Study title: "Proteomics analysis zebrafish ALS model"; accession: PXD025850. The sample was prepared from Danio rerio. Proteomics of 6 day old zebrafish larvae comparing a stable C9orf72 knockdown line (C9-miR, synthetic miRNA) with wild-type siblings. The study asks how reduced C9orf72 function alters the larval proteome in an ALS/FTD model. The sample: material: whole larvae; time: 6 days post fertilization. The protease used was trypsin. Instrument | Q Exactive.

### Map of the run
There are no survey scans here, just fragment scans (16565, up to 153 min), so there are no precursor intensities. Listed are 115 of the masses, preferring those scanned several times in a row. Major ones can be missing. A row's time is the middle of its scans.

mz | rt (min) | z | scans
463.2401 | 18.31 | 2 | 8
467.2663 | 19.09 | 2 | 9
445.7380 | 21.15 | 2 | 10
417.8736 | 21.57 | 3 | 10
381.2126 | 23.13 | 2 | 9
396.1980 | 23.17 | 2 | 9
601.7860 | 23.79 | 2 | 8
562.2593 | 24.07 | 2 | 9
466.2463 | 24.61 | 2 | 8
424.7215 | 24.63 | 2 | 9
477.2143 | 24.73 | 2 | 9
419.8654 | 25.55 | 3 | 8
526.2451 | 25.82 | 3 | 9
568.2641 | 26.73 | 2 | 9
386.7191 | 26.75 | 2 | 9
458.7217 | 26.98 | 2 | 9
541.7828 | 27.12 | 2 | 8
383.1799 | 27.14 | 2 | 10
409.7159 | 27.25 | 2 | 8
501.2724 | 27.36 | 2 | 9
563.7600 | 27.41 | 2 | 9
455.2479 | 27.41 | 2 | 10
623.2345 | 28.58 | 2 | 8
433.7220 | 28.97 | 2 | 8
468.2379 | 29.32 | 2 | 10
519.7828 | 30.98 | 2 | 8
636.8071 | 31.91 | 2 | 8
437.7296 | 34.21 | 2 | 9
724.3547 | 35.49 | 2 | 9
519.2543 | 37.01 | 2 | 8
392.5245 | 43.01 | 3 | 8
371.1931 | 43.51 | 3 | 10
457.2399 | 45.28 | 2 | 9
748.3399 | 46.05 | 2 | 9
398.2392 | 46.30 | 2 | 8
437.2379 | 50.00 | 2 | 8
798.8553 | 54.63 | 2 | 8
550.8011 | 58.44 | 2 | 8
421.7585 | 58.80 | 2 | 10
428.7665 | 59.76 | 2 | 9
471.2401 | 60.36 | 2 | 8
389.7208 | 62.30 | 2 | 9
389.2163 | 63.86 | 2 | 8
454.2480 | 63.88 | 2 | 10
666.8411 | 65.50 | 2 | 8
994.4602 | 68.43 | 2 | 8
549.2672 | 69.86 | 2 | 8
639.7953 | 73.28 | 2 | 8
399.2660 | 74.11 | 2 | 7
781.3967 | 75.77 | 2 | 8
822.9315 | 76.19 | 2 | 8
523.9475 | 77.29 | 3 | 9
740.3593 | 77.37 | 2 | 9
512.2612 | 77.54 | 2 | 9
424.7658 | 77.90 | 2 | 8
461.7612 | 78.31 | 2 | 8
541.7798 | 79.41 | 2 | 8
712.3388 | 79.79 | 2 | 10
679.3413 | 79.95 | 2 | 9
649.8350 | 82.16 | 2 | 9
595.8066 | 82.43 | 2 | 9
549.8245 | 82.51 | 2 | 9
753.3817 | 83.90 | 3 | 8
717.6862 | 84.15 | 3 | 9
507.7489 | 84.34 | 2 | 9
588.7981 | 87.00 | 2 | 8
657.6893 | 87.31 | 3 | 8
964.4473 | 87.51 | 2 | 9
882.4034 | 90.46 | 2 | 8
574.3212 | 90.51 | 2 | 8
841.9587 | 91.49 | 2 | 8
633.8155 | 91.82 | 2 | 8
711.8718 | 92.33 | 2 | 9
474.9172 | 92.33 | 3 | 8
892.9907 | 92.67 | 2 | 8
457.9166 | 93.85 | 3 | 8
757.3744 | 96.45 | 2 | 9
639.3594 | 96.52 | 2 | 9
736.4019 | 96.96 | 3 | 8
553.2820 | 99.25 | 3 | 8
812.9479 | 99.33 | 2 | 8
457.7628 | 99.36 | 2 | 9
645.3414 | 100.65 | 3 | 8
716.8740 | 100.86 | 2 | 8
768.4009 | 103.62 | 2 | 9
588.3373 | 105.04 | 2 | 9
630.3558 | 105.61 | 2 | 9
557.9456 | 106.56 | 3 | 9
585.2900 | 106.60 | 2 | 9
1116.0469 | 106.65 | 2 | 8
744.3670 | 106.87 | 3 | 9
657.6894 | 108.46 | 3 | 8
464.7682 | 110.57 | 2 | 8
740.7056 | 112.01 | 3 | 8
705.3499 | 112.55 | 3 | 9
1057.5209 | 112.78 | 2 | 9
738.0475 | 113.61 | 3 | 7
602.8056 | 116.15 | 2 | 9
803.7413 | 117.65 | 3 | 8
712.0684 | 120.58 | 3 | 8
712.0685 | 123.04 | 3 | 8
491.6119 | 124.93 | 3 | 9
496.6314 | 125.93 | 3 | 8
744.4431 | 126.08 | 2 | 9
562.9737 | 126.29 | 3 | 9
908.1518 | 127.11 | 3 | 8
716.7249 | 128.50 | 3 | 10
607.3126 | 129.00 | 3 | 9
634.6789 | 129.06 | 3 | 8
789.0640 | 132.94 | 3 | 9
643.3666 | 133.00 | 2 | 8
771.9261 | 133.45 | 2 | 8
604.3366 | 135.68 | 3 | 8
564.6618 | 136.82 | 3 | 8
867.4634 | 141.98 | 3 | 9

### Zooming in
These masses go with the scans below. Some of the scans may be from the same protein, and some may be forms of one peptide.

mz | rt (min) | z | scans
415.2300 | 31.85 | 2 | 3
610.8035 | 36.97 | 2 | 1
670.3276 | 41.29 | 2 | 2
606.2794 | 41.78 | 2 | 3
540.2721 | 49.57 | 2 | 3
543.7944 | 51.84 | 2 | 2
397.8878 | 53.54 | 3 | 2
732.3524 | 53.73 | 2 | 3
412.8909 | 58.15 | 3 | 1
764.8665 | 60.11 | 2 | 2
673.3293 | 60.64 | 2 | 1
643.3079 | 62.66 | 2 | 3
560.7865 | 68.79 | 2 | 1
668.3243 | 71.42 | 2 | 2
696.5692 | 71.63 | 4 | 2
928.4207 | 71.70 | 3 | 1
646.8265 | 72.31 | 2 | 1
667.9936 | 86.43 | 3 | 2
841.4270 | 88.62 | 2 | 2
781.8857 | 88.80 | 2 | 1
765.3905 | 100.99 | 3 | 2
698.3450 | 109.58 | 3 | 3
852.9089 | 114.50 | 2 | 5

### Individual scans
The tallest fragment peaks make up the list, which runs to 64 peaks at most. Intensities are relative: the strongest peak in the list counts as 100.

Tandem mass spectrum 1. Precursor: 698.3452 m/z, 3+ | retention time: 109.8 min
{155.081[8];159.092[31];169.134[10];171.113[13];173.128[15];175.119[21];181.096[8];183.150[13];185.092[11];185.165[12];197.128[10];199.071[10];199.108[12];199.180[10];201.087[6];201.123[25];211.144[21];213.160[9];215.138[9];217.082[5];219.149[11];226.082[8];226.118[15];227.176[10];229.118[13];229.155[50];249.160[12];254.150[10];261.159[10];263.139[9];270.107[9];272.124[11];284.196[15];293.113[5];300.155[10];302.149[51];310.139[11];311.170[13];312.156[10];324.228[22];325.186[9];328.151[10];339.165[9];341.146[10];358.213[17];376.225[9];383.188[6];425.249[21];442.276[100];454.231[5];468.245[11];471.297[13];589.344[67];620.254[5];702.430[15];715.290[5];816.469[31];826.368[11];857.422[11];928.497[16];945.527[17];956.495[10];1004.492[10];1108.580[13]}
Peaks accounted for:
| m/z | ion |
|---|---|
| 442.276 | y4 |
| 589.344 | y5 |
| 302.149 | FPG internal |
| 816.469 | y7 |
| 425.249 | y4-NH3 |
| 175.119 | y1 |
| 358.213 | LFP internal |
| 945.527 | y8 |
| 928.497 | y8-NH3 |
| 702.430 | y6 |
| 1108.580 | y9 |
| 272.124 | b3 |
| 310.139 | PTE-H2O internal |
| 328.151 | PTE internal |
| 300.155 | LAD internal |
| 341.146 | b4-H2O |
| 454.231 | b5-H2O |
| 620.254 | PTEYE internal |
What it could be: {"AAESLADPTEYENLFPGLR": "fairly high"}

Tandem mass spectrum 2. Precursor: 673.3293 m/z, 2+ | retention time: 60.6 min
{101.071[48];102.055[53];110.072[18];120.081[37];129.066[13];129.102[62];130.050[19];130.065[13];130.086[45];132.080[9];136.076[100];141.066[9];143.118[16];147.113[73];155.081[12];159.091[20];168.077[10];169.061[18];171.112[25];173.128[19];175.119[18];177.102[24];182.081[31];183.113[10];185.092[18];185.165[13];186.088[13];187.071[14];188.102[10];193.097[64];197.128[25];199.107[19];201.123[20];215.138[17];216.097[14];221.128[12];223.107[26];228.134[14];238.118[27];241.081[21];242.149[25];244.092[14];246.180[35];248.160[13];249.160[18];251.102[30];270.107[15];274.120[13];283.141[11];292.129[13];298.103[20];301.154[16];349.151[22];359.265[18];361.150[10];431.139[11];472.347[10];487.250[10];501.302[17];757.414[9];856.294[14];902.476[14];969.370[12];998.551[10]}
Peaks accounted for:
| m/z | ion |
|---|---|
| 147.113 | y1 |
| 129.102 | y1-H2O |
| 102.055 | Imm-E |
| 101.071 | a1 |
| 130.086 | y1-NH3 |
| 246.180 | y2 |
| 298.103 | b3-NH3 |
| 359.265 | y3 |
| 169.061 | b2-NH3 |
| 902.476 | y8 |
| 856.294 | b8-H2O |
| 186.088 | b2 |
| 969.370 | b9-H2O |
| 431.139 | GEED internal |
| 472.347 | y4 |
| 168.077 | b2-H2O |
What it could be: {"QGEEDDAEIIVK": "high"}

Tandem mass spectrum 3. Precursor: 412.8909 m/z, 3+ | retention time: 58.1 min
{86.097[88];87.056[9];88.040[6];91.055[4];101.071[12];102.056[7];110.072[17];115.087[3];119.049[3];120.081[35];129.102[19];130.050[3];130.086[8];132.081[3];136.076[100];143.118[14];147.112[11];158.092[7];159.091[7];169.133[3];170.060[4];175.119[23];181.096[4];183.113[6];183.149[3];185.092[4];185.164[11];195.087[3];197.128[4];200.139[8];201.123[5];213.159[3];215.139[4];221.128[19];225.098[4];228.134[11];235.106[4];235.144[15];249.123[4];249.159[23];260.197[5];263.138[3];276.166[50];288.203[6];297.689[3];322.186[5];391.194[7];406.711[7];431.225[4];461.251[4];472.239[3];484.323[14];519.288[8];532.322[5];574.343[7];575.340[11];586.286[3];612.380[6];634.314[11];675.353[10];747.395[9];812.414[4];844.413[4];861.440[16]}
Peaks accounted for:
| m/z | ion |
|---|---|
| 136.076 | Imm-Y |
| 86.097 | Imm-L/I |
| 276.166 | y2 |
| 175.119 | y1 |
| 861.440 | y7 |
| 235.144 | a2 |
| 634.314 | y5 |
| 228.134 | IN internal |
| 87.056 | Imm-N |
| 747.395 | y6 |
| 519.288 | y4 |
| 200.139 | IN-CO internal |
| 158.092 | y1-NH3 |
| 391.194 | y3 |
| 88.040 | Imm-D |
| 844.413 | y7-NH3 |
| 431.225 | y7²⁺ |
| 263.138 | b2 |
| 472.239 | LDKD internal |
What it could be: {"VYINLDKDTR": "high"}

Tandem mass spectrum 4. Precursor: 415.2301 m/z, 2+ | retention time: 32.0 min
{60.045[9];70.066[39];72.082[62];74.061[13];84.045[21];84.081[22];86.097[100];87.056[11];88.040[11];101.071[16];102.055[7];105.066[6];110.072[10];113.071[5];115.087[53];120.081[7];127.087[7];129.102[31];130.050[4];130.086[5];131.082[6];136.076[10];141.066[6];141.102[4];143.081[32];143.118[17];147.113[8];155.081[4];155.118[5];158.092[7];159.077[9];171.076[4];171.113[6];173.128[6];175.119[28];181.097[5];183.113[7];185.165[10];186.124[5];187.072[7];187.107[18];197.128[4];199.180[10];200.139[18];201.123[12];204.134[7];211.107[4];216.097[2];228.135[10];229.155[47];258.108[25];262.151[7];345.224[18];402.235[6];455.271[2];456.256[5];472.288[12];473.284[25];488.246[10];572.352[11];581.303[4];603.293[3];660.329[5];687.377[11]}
Peaks accounted for:
| m/z | ion |
|---|---|
| 72.082 | Imm-V |
| 115.087 | a2 |
| 143.081 | b2 |
| 175.119 | y1 |
| 258.108 | b3 |
| 473.284 | y4 |
| 84.045 | Imm-Q-NH3 |
| 345.224 | y3 |
| 101.071 | Imm-Q |
| 572.352 | y5 |
| 88.040 | Imm-D |
| 687.377 | y6 |
| 158.092 | y1-NH3 |
| 456.256 | y4-NH3 |
| 455.271 | y4-H2O |
What it could be: {"AADVQAVR": "high"}

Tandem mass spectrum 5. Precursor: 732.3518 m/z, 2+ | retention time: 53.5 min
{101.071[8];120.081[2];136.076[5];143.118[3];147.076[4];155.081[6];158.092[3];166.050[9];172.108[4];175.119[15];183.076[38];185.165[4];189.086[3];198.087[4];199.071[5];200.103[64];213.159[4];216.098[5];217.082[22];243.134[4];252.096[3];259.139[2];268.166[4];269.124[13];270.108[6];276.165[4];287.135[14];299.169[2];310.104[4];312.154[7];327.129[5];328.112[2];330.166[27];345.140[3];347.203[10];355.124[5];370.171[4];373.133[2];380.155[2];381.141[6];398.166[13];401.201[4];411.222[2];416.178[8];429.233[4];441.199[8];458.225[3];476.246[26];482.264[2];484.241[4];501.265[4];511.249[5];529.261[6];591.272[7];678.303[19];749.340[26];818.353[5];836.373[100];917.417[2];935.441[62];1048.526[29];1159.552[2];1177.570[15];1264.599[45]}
Peaks accounted for:
| m/z | ion |
|---|---|
| 836.373 | y8 |
| 200.103 | b2 |
| 935.441 | y9 |
| 1264.599 | y12 |
| 183.076 | b2-NH3 |
| 1048.526 | y10 |
| 330.166 | SEL internal |
| 749.340 | y7 |
| 476.246 | y4 |
| 217.082 | SE internal |
| 678.303 | y6 |
| 1177.570 | y11 |
| 175.119 | y1 |
| 287.135 | b3 |
| 398.166 | b4-H2O |
| 269.124 | b3-H2O |
| 347.203 | y3 |
| 416.178 | b4 |
| 101.071 | Imm-Q |
| 312.154 | SEL-H2O internal |
| 591.272 | y5 |
| 529.261 | b5 |
| 270.108 | b3-NH3 |
| 199.071 | SE-H2O internal |
| 216.098 | QS internal |
| 327.129 | QSE-H2O internal |
| 511.249 | b5-H2O |
| 213.159 | LV internal |
| 501.265 | a5 |
| 276.165 | y2 |
| 172.108 | a2 |
| 429.233 | SELV internal |
| 198.087 | QS-H2O internal |
| 185.165 | LV-CO internal |
| 243.134 | EL internal |
| 458.225 | QSEL internal |
| 345.140 | QSE internal |
| 189.086 | SE-CO internal |
| 158.092 | y1-NH3 |
| 1159.552 | y11-H2O |
| 259.139 | a3 |
What it could be: {"AQSELVSASDEATR": "high"}

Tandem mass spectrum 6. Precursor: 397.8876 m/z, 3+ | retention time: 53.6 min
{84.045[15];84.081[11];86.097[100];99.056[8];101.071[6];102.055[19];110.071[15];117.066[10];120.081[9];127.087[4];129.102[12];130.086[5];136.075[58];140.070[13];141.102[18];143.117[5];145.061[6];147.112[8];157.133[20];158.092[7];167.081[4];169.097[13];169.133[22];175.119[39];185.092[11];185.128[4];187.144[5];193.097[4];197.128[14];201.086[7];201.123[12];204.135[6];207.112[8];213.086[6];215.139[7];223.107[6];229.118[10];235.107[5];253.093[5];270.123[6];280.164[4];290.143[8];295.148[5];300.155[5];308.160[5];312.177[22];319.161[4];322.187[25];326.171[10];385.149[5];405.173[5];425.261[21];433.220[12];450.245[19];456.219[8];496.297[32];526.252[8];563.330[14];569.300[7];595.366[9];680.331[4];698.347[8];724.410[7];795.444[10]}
Peaks accounted for:
| m/z | ion |
|---|---|
| 86.097 | Imm-L/I |
| 175.119 | y1 |
| 496.297 | y4 |
| 322.187 | AIH internal |
| 312.177 | y2 |
| 425.261 | y3 |
| 102.055 | Imm-E |
| 141.102 | a2 |
| 110.071 | Imm-H |
| 84.045 | Imm-E-H2O |
| 169.097 | b2 |
| 795.444 | y7 |
| 326.171 | PVE internal |
| 595.366 | y5 |
| 526.252 | PVEAE internal |
| 158.092 | y1-NH3 |
| 724.410 | y6 |
| 308.160 | PVE-H2O internal |
| 295.148 | y2-NH3 |
| 300.155 | VEA internal |
What it could be: {"APVEAEVAIHR": "high"}

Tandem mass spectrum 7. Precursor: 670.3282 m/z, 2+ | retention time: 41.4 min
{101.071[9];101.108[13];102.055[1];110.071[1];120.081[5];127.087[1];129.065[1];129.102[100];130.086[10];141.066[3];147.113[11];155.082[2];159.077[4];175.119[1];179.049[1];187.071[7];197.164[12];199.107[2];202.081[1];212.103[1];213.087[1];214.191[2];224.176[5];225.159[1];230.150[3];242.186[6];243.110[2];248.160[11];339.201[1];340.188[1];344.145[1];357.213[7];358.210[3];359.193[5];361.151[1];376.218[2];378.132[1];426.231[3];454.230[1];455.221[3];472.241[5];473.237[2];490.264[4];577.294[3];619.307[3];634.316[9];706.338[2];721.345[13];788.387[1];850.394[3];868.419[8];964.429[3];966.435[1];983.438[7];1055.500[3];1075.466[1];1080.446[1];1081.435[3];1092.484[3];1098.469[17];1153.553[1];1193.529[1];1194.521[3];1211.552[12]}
Peaks accounted for:
| m/z | ion |
|---|---|
| 129.102 | y1-H2O |
| 1098.469 | y10 |
| 101.108 | a1 |
| 721.345 | y7 |
| 1211.552 | y11 |
| 248.160 | y2 |
| 147.113 | y1 |
| 130.086 | y1-NH3 |
| 634.316 | y6 |
| 101.071 | Imm-Q |
| 868.419 | y8 |
| 983.438 | y9 |
| 357.213 | b3 |
| 242.186 | b2 |
| 359.193 | y3-NH3 |
| 224.176 | b2-H2O |
| 472.241 | b4 |
| 120.081 | Imm-F |
| 490.264 | y4 |
| 964.429 | b9 |
| 577.294 | y5 |
| 850.394 | b8 |
| 1081.435 | y10-NH3 |
| 230.150 | y2-H2O |
| 358.210 | y3-H2O |
| 619.307 | b5 |
| 1194.521 | y11-NH3 |
| 1092.484 | b10 |
| 706.338 | b6 |
| 214.191 | a2 |
| 376.218 | y3 |
| 473.237 | y4-NH3 |
| 243.110 | NQ internal |
| 225.159 | b2-NH3 |
| 344.145 | LDD internal |
| 339.201 | b3-H2O |
| 340.188 | b3-NH3 |
| 1080.446 | y10-H2O |
| 1193.529 | b11 |
| 454.230 | b4-H2O |
| 202.081 | SN internal |
| 1075.466 | b10-NH3 |
| 378.132 | DDF internal |
What it could be: {"KLDDFSGSNQTK": "high"}

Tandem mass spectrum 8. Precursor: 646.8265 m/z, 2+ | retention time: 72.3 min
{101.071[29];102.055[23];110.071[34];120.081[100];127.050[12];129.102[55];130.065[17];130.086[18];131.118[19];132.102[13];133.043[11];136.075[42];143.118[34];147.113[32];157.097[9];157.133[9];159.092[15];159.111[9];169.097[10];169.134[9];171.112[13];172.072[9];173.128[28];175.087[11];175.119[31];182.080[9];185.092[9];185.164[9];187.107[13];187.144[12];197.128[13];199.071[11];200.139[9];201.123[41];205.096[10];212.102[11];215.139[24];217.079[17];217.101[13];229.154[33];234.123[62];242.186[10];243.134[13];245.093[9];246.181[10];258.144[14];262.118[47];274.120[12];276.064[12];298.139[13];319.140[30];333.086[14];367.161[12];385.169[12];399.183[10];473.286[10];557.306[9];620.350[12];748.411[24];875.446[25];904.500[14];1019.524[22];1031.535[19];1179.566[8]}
Peaks accounted for:
| m/z | ion |
|---|---|
| 120.081 | Imm-F |
| 234.123 | a2 |
| 129.102 | y1-H2O |
| 262.118 | b2 |
| 229.154 | y2-NH3 |
| 147.113 | y1 |
| 319.140 | b3 |
| 875.446 | y8 |
| 102.055 | Imm-E |
| 1031.535 | y10 |
| 130.086 | y1-NH3 |
| 246.181 | y2 |
| 245.093 | b2-NH3 |
What it could be: {"NFGVGNESLEVK": "fairly high"}

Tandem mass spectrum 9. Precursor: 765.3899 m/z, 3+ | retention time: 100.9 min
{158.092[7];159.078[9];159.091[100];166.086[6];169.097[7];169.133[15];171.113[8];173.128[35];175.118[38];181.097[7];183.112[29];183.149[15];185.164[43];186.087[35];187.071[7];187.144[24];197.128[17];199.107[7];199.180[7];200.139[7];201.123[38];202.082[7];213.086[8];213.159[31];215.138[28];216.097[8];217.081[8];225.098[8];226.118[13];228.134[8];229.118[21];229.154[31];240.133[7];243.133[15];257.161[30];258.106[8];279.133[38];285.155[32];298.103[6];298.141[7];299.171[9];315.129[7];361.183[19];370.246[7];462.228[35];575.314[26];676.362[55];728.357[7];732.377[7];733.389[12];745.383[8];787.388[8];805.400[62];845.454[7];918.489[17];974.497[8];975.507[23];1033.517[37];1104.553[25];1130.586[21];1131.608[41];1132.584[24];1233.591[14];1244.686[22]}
Peaks accounted for:
| m/z | ion |
|---|---|
| 805.400 | y7 |
| 676.362 | y6 |
| 185.164 | a2 |
| 175.118 | y1 |
| 1033.517 | y9 |
| 462.228 | y4 |
| 213.159 | b2 |
| 575.314 | y5 |
| 1104.553 | y10 |
| 361.183 | y3 |
| 918.489 | y8 |
| 1233.591 | y11 |
| 299.171 | IGQ internal |
| 787.388 | y7-H2O |
| 745.383 | b7-H2O |
| 181.097 | y3²⁺ |
| 158.092 | y1-NH3 |
| 315.129 | GQE internal |
What it could be: {"VLTNSFTIGQEADIETLTGER": "high"}

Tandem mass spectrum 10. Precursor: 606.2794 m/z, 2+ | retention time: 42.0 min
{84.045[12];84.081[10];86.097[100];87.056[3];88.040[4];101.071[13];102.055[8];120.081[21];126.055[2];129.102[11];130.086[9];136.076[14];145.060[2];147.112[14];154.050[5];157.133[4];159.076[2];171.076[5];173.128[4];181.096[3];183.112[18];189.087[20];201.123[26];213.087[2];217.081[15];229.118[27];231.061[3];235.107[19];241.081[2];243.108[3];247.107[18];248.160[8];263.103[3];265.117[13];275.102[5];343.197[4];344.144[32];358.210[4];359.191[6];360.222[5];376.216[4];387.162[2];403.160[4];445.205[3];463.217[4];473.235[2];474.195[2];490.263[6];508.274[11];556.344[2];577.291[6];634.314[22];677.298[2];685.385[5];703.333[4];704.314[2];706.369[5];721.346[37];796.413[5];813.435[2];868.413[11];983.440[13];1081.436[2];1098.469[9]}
Compared with scan 7, the neutral mass is about 128.10 Da lighter. Recurring here: scan 7's y3, y4, y5, y6, y7, y8, y9 and y10. Shifted by that mass: scan 7's b3 to 229.118 (b2 here), b4 to 344.144 (b3 here).
Peaks accounted for:
| m/z | ion |
|---|---|
| 86.097 | Imm-L/I |
| 721.346 | y7 |
| 344.144 | b3 |
| 229.118 | b2 |
| 201.123 | a2 |
| 634.314 | y6 |
| 120.081 | Imm-F |
| 235.107 | FS internal |
| 147.112 | y1 |
| 101.071 | Imm-Q |
| 983.440 | y9 |
| 84.045 | Imm-Q-NH3 |
| 868.413 | y8 |
| 129.102 | y1-H2O |
| 84.081 | Imm-K-NH3 |
| 1098.469 | y10 |
| 130.086 | y1-NH3 |
| 248.160 | y2 |
| 359.191 | y3-NH3 |
| 577.291 | y5 |
| 490.263 | y4 |
| 703.333 | y7-H2O |
| 358.210 | y3-H2O |
| 88.040 | Imm-D |
| 376.216 | y3 |
| 263.103 | DF internal |
| 243.108 | NQ internal |
| 231.061 | DD internal |
| 87.056 | Imm-N |
| 473.235 | y4-NH3 |
| 704.314 | y7-NH3 |
| 1081.436 | y10-NH3 |
| 387.162 | GSNQ internal |
| 145.060 | SG internal |
What it could be: {"LDDFSGSNQTK": "high"}

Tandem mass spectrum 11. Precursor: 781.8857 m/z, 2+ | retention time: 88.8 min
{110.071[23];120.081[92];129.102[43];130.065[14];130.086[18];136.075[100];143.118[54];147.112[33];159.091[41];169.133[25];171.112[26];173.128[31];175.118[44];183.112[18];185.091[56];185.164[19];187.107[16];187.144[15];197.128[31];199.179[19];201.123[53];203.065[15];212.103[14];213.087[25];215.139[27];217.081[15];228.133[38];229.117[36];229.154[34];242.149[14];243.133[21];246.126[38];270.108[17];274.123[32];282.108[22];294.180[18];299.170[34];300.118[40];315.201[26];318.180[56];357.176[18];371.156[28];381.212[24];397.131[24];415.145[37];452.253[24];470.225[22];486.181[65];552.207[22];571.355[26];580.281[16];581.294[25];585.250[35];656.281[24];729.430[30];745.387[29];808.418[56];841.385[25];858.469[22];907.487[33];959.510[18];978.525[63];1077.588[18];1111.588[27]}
Peaks accounted for:
| m/z | ion |
|---|---|
| 120.081 | Imm-F |
| 486.181 | b5 |
| 978.525 | y10 |
| 185.091 | a2 |
| 808.418 | y8 |
| 129.102 | y1-H2O |
| 300.118 | b3 |
| 228.133 | AVG internal |
| 415.145 | b4 |
| 585.250 | b6 |
| 299.170 | AVGA internal |
| 907.487 | y9 |
| 147.112 | y1 |
| 371.156 | PSDA internal |
| 581.294 | y5 |
| 213.087 | b2 |
| 656.281 | b7 |
| 397.131 | b4-H2O |
| 381.212 | y3 |
| 452.253 | y4 |
| 282.108 | b3-H2O |
| 470.225 | PSDAV internal |
| 294.180 | y2 |
| 357.176 | DAVA internal |
| 130.086 | y1-NH3 |
| 1077.588 | y11 |
| 242.149 | AVA internal |
What it could be: {"DPSDAVAVGAVEASFK": "high"}

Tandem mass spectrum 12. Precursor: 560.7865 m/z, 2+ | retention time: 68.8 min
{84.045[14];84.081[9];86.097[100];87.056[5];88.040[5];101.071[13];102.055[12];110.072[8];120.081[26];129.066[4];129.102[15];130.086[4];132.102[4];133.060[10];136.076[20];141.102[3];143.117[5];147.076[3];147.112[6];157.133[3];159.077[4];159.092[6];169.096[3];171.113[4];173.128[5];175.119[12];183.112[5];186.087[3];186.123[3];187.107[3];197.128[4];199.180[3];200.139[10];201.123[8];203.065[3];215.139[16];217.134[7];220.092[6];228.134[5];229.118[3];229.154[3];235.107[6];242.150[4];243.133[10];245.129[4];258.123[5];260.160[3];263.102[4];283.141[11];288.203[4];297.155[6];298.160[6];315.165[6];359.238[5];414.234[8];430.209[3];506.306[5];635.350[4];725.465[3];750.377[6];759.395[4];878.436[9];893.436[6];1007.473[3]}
Peaks accounted for:
| m/z | ion |
|---|---|
| 86.097 | Imm-L/I |
| 120.081 | Imm-F |
| 215.139 | a2 |
| 84.045 | Imm-E-H2O |
| 101.071 | Imm-Q |
| 175.119 | y1 |
| 102.055 | Imm-E |
| 243.133 | b2 |
| 878.436 | y7 |
| 750.377 | y6 |
| 88.040 | Imm-D |
| 506.306 | y4 |
| 359.238 | y3 |
| 635.350 | y5 |
| 288.203 | y2 |
| 1007.473 | y8 |
What it could be: {"LEQDEFALR": "high"}

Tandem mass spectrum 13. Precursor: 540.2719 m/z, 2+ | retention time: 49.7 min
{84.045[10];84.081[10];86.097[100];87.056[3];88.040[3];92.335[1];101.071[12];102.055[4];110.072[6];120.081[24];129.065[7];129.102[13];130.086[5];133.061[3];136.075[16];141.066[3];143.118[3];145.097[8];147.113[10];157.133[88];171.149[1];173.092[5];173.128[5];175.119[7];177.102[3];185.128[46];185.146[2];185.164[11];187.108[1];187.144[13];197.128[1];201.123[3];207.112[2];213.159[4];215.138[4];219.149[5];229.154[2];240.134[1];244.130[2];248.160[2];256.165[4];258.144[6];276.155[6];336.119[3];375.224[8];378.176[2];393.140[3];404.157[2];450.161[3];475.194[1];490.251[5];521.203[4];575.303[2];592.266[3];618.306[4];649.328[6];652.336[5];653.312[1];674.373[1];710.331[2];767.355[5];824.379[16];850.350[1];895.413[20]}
Peaks accounted for:
| m/z | ion |
|---|---|
| 86.097 | Imm-L/I |
| 157.133 | a2 |
| 185.128 | b2 |
| 895.413 | y9 |
| 136.075 | Imm-Y |
| 824.379 | y8 |
| 129.102 | y1-H2O |
| 101.071 | AG-CO internal |
| 147.113 | y1 |
| 84.045 | Imm-E-H2O |
| 84.081 | Imm-K-NH3 |
| 375.224 | y3 |
| 129.065 | AG internal |
| 276.155 | y2 |
| 258.144 | y2-H2O |
| 767.355 | y7 |
| 490.251 | y4 |
| 130.086 | y1-NH3 |
| 102.055 | Imm-E |
| 256.165 | b3 |
| 88.040 | Imm-D |
| 336.119 | GYD internal |
| 393.140 | GGYD internal |
| 710.331 | y6 |
| 653.312 | y5 |
What it could be: {"ALAGGGYDVEK": "high"}

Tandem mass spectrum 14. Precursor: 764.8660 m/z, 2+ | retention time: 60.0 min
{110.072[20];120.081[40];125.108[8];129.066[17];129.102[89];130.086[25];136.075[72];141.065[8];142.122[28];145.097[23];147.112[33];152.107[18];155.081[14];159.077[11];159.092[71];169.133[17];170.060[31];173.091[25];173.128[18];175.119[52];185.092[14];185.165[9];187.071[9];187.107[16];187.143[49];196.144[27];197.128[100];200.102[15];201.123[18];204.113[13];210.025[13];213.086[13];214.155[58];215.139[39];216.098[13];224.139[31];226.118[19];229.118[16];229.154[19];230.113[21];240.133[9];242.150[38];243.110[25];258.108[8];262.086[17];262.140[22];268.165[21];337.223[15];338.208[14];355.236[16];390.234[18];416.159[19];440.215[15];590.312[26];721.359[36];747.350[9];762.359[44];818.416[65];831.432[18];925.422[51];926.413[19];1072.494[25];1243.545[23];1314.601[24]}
Peaks accounted for:
| m/z | ion |
|---|---|
| 197.128 | b2-H2O |
| 129.102 | y1-H2O |
| 136.075 | Imm-Y |
| 925.422 | y8 |
| 187.143 | a2 |
| 762.359 | y7 |
| 120.081 | Imm-F |
| 215.139 | b2 |
| 147.112 | y1 |
| 590.312 | y5 |
| 243.110 | AGN internal |
| 1072.494 | y9 |
| 130.086 | y1-NH3 |
| 1314.601 | y12 |
| 1243.545 | y11 |
| 262.140 | y2 |
| 230.113 | TAG internal |
| 268.165 | b3-H2O |
| 390.234 | y3 |
| 440.215 | b5-NH3 |
What it could be: {"LTAGNFYGDAEKDK": "high"}

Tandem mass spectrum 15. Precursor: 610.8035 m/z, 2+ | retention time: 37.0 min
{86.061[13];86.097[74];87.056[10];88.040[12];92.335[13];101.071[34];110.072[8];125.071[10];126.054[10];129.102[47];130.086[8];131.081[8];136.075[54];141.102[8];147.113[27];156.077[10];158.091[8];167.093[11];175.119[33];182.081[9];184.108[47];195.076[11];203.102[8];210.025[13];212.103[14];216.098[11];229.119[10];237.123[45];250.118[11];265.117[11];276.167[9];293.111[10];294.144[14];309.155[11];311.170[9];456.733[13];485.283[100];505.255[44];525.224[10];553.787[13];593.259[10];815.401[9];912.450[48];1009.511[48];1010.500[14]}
Peaks accounted for:
| m/z | ion |
|---|---|
| 485.283 | y4 |
| 912.450 | y8 |
| 1009.511 | y9 |
| 184.108 | a2 |
| 505.255 | y9²⁺ |
| 175.119 | y1 |
| 212.103 | b2 |
| 456.733 | y8²⁺ |
| 553.787 | y10²⁺ |
| 88.040 | Imm-D |
| 216.098 | NT internal |
| 195.076 | b2-NH3 |
| 309.155 | b3 |
| 87.056 | a1 |
| 815.401 | y7 |
| 311.170 | PNV internal |
| 158.091 | y1-NH3 |
What it could be: {"NPPPNTDPNVR": "high"}

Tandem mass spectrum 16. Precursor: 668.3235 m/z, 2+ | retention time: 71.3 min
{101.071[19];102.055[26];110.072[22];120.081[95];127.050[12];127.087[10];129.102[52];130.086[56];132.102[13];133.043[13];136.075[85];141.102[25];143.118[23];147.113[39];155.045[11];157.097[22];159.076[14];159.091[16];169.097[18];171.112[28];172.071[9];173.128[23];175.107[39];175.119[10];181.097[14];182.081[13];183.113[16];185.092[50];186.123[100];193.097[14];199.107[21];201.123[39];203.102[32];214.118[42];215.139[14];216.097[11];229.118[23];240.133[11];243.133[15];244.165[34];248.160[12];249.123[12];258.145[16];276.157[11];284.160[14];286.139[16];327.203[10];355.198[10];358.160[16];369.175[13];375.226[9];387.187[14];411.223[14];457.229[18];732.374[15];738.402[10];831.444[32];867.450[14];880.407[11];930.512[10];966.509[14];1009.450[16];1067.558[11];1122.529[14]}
Peaks accounted for:
| m/z | ion |
|---|---|
| 186.123 | a2 |
| 136.075 | Imm-Y |
| 130.086 | y1-NH3 |
| 129.102 | y1-H2O |
| 214.118 | b2 |
| 147.113 | y1 |
| 244.165 | y2 |
| 102.055 | Imm-E |
| 1009.450 | y9 |
| 1122.529 | y10 |
| 880.407 | y8 |
| 216.097 | ASG internal |
| 327.203 | b3 |
| 355.198 | y3-H2O |
What it could be: {"NVLEEASGYEPK": "fairly high"}

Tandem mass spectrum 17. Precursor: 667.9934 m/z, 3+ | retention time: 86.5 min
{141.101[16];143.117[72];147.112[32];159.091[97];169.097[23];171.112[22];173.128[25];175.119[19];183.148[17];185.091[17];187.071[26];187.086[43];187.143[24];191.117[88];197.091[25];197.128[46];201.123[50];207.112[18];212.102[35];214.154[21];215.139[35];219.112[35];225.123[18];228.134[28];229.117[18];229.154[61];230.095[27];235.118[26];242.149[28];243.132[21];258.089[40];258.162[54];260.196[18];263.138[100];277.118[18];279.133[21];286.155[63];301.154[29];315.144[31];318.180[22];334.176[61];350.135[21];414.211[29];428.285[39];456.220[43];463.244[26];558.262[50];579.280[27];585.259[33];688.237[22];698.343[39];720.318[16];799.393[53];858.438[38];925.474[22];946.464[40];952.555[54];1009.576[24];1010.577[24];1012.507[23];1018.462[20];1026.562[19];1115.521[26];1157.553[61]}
Peaks accounted for:
| m/z | ion |
|---|---|
| 159.091 | Imm-W |
| 286.155 | b2 |
| 1157.553 | y10 |
| 258.162 | a2 |
| 799.393 | y7 |
| 456.220 | y4 |
| 946.464 | y8 |
| 698.343 | y6 |
| 585.259 | y5 |
| 147.112 | y1 |
| 414.211 | b3 |
| 579.280 | y10²⁺ |
What it could be: {"VWQLGSSSPNFTLEGHDK": "high"}

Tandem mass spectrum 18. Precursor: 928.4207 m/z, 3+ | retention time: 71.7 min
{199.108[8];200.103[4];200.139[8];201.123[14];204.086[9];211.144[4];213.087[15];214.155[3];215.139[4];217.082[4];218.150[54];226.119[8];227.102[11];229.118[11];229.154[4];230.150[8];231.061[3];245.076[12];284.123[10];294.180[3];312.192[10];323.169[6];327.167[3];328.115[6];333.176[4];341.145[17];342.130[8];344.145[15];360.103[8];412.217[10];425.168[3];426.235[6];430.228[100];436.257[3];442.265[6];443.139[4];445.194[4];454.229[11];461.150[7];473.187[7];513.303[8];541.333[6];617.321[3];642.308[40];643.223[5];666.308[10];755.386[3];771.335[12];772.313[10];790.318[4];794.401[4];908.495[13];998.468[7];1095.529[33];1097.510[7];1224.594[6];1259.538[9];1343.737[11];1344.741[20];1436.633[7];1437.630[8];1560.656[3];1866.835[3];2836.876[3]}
Peaks accounted for:
| m/z | ion |
|---|---|
| 430.228 | y4 |
| 218.150 | y2 |
| 642.308 | y6 |
| 1095.529 | y10 |
| 341.145 | PEN internal |
| 344.145 | b3 |
| 213.087 | PD internal |
| 201.123 | a2 |
| 245.076 | DE internal |
| 227.102 | PE internal |
| 454.229 | PENI internal |
| 229.118 | b2 |
| 412.217 | y4-H2O |
| 284.123 | PDA internal |
| 666.308 | PENIPD internal |
| 199.108 | PE-CO internal |
| 360.103 | DDE internal |
| 200.139 | y2-H2O |
| 230.150 | TK internal |
| 342.130 | PED internal |
| 998.468 | y9 |
| 473.187 | b4 |
| 461.150 | DDET internal |
| 328.115 | DPD internal |
| 211.144 | IP internal |
| 445.194 | a4 |
| 217.082 | TD internal |
| 333.176 | y3 |
| 755.386 | y7 |
| 231.061 | DD internal |
| 425.168 | PDPD internal |
What it could be: {"IDDETDTKPEDWDKPENIPDPDAK": "high"}

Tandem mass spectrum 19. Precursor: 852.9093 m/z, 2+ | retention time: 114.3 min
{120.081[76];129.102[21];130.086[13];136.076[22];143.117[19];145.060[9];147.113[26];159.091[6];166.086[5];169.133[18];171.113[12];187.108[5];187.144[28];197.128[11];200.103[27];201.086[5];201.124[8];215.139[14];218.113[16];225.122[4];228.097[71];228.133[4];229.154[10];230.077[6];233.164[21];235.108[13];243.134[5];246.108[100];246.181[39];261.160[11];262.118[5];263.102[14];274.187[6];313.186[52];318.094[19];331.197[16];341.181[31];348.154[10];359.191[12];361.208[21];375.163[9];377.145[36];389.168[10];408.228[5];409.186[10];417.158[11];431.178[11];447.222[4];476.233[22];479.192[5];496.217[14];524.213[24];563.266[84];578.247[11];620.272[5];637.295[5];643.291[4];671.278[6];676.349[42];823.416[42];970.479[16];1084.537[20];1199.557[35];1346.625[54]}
Peaks accounted for:
| m/z | ion |
|---|---|
| 246.108 | b3 |
| 563.266 | y5 |
| 120.081 | Imm-F |
| 228.097 | b3-H2O |
| 1346.625 | y11 |
| 823.416 | y7 |
| 676.349 | y6 |
| 246.181 | y2 |
| 377.145 | FDN internal |
| 1199.557 | y10 |
| 341.181 | b4-H2O |
| 187.144 | TI-CO internal |
| 147.113 | y1 |
| 524.213 | FDNF internal |
| 476.233 | y4 |
| 361.208 | y3 |
| 233.164 | IF-CO internal |
| 129.102 | y1-H2O |
| 1084.537 | y9 |
| 318.094 | SDD internal |
| 970.479 | y8 |
| 218.113 | a3 |
| 331.197 | a4 |
| 215.139 | TI internal |
| 263.102 | FD internal |
| 235.108 | FD-CO internal |
| 130.086 | y1-NH3 |
| 359.191 | b4 |
| 431.178 | ISDD internal |
| 261.160 | IF internal |
| 417.158 | SDDV internal |
| 197.128 | TI-H2O internal |
| 409.186 | NFF internal |
| 229.154 | y2-NH3 |
| 145.060 | b2 |
| 201.124 | IS internal |
| 230.077 | DN internal |
| 262.118 | NF internal |
| 408.228 | FFI internal |
What it could be: {"SGTIFDNFFISDDVK": "high"}

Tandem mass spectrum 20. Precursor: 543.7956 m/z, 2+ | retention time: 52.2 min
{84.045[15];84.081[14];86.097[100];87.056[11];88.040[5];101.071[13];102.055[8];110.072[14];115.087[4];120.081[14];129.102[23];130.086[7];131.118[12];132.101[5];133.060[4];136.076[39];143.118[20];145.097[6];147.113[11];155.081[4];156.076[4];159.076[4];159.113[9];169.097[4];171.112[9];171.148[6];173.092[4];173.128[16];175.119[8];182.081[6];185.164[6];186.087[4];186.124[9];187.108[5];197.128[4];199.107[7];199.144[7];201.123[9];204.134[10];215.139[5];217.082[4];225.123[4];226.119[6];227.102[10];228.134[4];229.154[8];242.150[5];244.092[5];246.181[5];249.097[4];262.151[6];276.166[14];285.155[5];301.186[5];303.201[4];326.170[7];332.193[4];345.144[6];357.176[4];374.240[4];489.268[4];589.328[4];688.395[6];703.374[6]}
Peaks accounted for:
| m/z | ion |
|---|---|
| 84.045 | Imm-E-H2O |
| 276.166 | y2 |
| 102.055 | Imm-E |
| 175.119 | y1 |
| 145.097 | a2 |
| 688.395 | y6 |
| 242.150 | a3 |
| 88.040 | Imm-D |
| 173.092 | b2 |
| 155.081 | b2-H2O |
| 589.328 | y5 |
What it could be: {"TAPEVVVDTR": "medium"}

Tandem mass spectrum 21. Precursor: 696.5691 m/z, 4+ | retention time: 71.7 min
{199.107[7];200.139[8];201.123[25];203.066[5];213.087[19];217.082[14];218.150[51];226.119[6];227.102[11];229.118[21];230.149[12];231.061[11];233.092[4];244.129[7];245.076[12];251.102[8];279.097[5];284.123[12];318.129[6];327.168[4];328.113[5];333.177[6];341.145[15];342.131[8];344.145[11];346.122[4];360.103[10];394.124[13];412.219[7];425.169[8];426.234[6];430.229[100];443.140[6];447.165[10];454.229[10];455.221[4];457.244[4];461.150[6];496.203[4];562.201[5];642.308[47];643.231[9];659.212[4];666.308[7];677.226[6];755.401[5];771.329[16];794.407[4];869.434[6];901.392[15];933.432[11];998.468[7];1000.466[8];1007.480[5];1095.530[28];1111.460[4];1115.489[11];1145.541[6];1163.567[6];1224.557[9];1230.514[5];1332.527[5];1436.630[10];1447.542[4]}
The same neutral mass as scan 18, in a different charge state and at about the same time. Recurring here: scan 18's b2, b3, y2, y3, y4, y6, y9 and y10.
Peaks accounted for:
| m/z | ion |
|---|---|
| 430.229 | y4 |
| 218.150 | y2 |
| 642.308 | y6 |
| 1095.530 | y10 |
| 201.123 | a2 |
| 229.118 | b2 |
| 213.087 | PD internal |
| 771.329 | PEDWDK internal |
| 341.145 | PEN internal |
| 217.082 | TD internal |
| 230.149 | TK internal |
| 245.076 | DE internal |
| 284.123 | PDA internal |
| 344.145 | b3 |
| 933.432 | y16²⁺ |
| 231.061 | DD internal |
| 227.102 | PE internal |
| 360.103 | DDE internal |
| 454.229 | PENI internal |
| 643.231 | PEDWD internal |
| 200.139 | y2-H2O |
| 342.131 | PED internal |
| 425.169 | PDPD internal |
| 666.308 | PENIPD internal |
| 412.219 | y4-H2O |
| 244.129 | DK internal |
| 199.107 | PE-CO internal |
| 998.468 | y9 |
| 461.150 | DDET internal |
| 318.129 | TDT internal |
| 333.177 | y3 |
| 869.434 | y8 |
| 328.113 | DPD internal |
| 203.066 | DD-CO internal |
| 496.203 | PDPDA internal |
| 346.122 | DET internal |
What it could be: {"IDDETDTKPEDWDKPENIPDPDAK": "fairly high"}

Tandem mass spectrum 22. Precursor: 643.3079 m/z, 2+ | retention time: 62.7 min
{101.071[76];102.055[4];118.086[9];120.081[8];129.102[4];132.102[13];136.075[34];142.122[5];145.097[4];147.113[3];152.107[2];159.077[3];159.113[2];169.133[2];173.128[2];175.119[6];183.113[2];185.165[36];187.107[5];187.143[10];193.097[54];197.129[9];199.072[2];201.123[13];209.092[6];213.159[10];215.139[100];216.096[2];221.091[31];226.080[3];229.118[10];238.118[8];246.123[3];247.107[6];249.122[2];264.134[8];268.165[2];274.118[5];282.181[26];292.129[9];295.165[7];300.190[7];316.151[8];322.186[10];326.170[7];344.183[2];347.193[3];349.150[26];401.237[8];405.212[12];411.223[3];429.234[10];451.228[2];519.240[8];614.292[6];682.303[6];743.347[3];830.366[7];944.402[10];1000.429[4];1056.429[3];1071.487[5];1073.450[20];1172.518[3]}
Against scan 14, this peptide measures about 243.12 Da lighter. Shared peaks include scan 14's b2 and y1. Moved by the same mass: that scan's y5 to 347.193 (y3 here), y7 to 519.240 (y5 here), y8 to 682.303 (y6 here), y11 to 1000.429 (y9 here).
Peaks accounted for:
| m/z | ion |
|---|---|
| 215.139 | b2 |
| 136.075 | Imm-Y |
| 187.143 | a2 |
| 197.129 | b2-H2O |
| 519.240 | y5 |
| 120.081 | Imm-F |
| 682.303 | y6 |
| 102.055 | Imm-E |
| 129.102 | y1-H2O |
| 1000.429 | y9 |
| 347.193 | y3 |
| 147.113 | y1 |
| 1172.518 | y11 |
| 268.165 | b3-H2O |
What it could be: {"LTAGNFYGDAEK": "fairly high"}
Probable co-eluting peptide: LVENSEYEFR (2+, m/z 643.31): y1 175.119, b2 213.159, y2 322.186, y3 451.228, y4 614.292, y6 830.366, y8 1073.450

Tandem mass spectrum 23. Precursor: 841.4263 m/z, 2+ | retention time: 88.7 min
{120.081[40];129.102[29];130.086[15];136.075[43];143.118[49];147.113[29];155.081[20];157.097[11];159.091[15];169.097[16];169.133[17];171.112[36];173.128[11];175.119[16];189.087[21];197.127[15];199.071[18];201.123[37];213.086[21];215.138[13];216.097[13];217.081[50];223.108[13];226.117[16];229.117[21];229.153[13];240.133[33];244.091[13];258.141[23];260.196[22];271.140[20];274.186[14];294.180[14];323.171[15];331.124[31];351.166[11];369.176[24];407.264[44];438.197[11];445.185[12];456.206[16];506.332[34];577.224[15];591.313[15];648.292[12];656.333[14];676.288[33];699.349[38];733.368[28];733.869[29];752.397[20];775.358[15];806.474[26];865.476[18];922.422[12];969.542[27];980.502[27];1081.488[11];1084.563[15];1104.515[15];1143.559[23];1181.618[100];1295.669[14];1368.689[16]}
Peaks accounted for:
| m/z | ion |
|---|---|
| 1181.618 | y10 |
| 217.081 | SE internal |
| 143.118 | a2 |
| 407.264 | y3 |
| 136.075 | Imm-Y |
| 120.081 | Imm-F |
| 201.123 | LS internal |
| 171.112 | b2 |
| 506.332 | y4 |
| 240.133 | b3-H2O |
| 676.288 | PDYSNV internal |
| 331.124 | SEN internal |
| 129.102 | y1-H2O |
| 147.113 | y1 |
| 969.542 | y8 |
| 806.474 | y7 |
| 369.176 | b4-H2O |
| 258.141 | b3 |
| 260.196 | y2 |
| 213.086 | PD internal |
| 189.087 | SE-CO internal |
| 199.071 | SE-H2O internal |
| 577.224 | PDYSN internal |
| 130.086 | y1-NH3 |
| 591.313 | y10²⁺ |
| 1084.563 | y9 |
| 1295.669 | y11 |
| 216.097 | EN-CO internal |
| 244.091 | EN internal |
| 173.128 | LS-CO internal |
What it could be: {"GLSENPDYSNVVFLK": "high"}

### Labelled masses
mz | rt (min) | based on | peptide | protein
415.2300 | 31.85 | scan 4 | AADVQAVR | pkma
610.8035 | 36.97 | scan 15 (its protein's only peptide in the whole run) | NPPPNTDPNVR | fubp3 (rests on one peptide)
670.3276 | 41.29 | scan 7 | KLDDFSGSNQTK | txna
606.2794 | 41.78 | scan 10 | LDDFSGSNQTK | txna
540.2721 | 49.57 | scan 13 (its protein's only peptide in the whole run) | ALAGGGYDVEK | histh1l1 (rests on one peptide)
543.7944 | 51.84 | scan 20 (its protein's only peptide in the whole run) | TAPEVVVDTR (uncertain) | si:dkeyp-118a3.2, if the peptide is right (rests on one peptide)
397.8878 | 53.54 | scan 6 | APVEAEVAIHR | rps20
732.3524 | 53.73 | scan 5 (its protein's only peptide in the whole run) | AQSELVSASDEATR | atp5f1d (rests on one peptide)
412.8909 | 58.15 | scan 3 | VYINLDKDTR | ndufs6
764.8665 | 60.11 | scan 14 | LTAGNFYGDAEKDK | calr3b
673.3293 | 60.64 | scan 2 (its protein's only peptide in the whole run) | QGEEDDAEIIVK | puf60b (rests on one peptide)
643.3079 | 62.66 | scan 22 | LTAGNFYGDAEK | calr3b
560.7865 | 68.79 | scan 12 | LEQDEFALR | hadhb
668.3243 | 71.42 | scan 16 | NVLEEASGYEPK | copb2
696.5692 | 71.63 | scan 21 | IDDETDTKPEDWDKPENIPDPDAK | calr3b
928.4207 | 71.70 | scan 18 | IDDETDTKPEDWDKPENIPDPDAK | calr3b
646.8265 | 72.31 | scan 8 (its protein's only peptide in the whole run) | NFGVGNESLEVK | cyp2ad3 (rests on one peptide)
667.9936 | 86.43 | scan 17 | VWQLGSSSPNFTLEGHDK | copb2
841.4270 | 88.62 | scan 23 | GLSENPDYSNVVFLK | txna
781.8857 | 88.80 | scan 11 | DPSDAVAVGAVEASFK | pkma
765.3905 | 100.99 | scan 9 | VLTNSFTIGQEADIETLTGER | fabp1b.1
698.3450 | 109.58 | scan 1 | AAESLADPTEYENLFPGLR | copb2
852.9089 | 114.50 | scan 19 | SGTIFDNFFISDDVK | calr3b

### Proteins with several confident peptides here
- Scans 1, 16 and 17: 3 peptides of Coatomer subunit beta' (copb2, Q6JWU7). These scans cover residues 169-186, 784-802 and 835-846 of its 934 residues.
- Scans 4 and 11: 2 peptides of Pyruvate kinase PKM isoform X2 (pkma, A0AC58HSQ3). These scans cover residues 272-279 and 431-446 of its 555 residues.
- Scans 7, 10 and 23: 3 peptides of Thioredoxin (txna, Q7ZUI4). These scans cover residues 44-58 and 87-98 of its 108 residues.
- Scans 14, 18, 19, 21 and 22: 4 peptides of Calreticulin (calr3b, A0A0R4IL29). These scans cover residues 52-65, 226-249 and 324-338 of its 417 residues.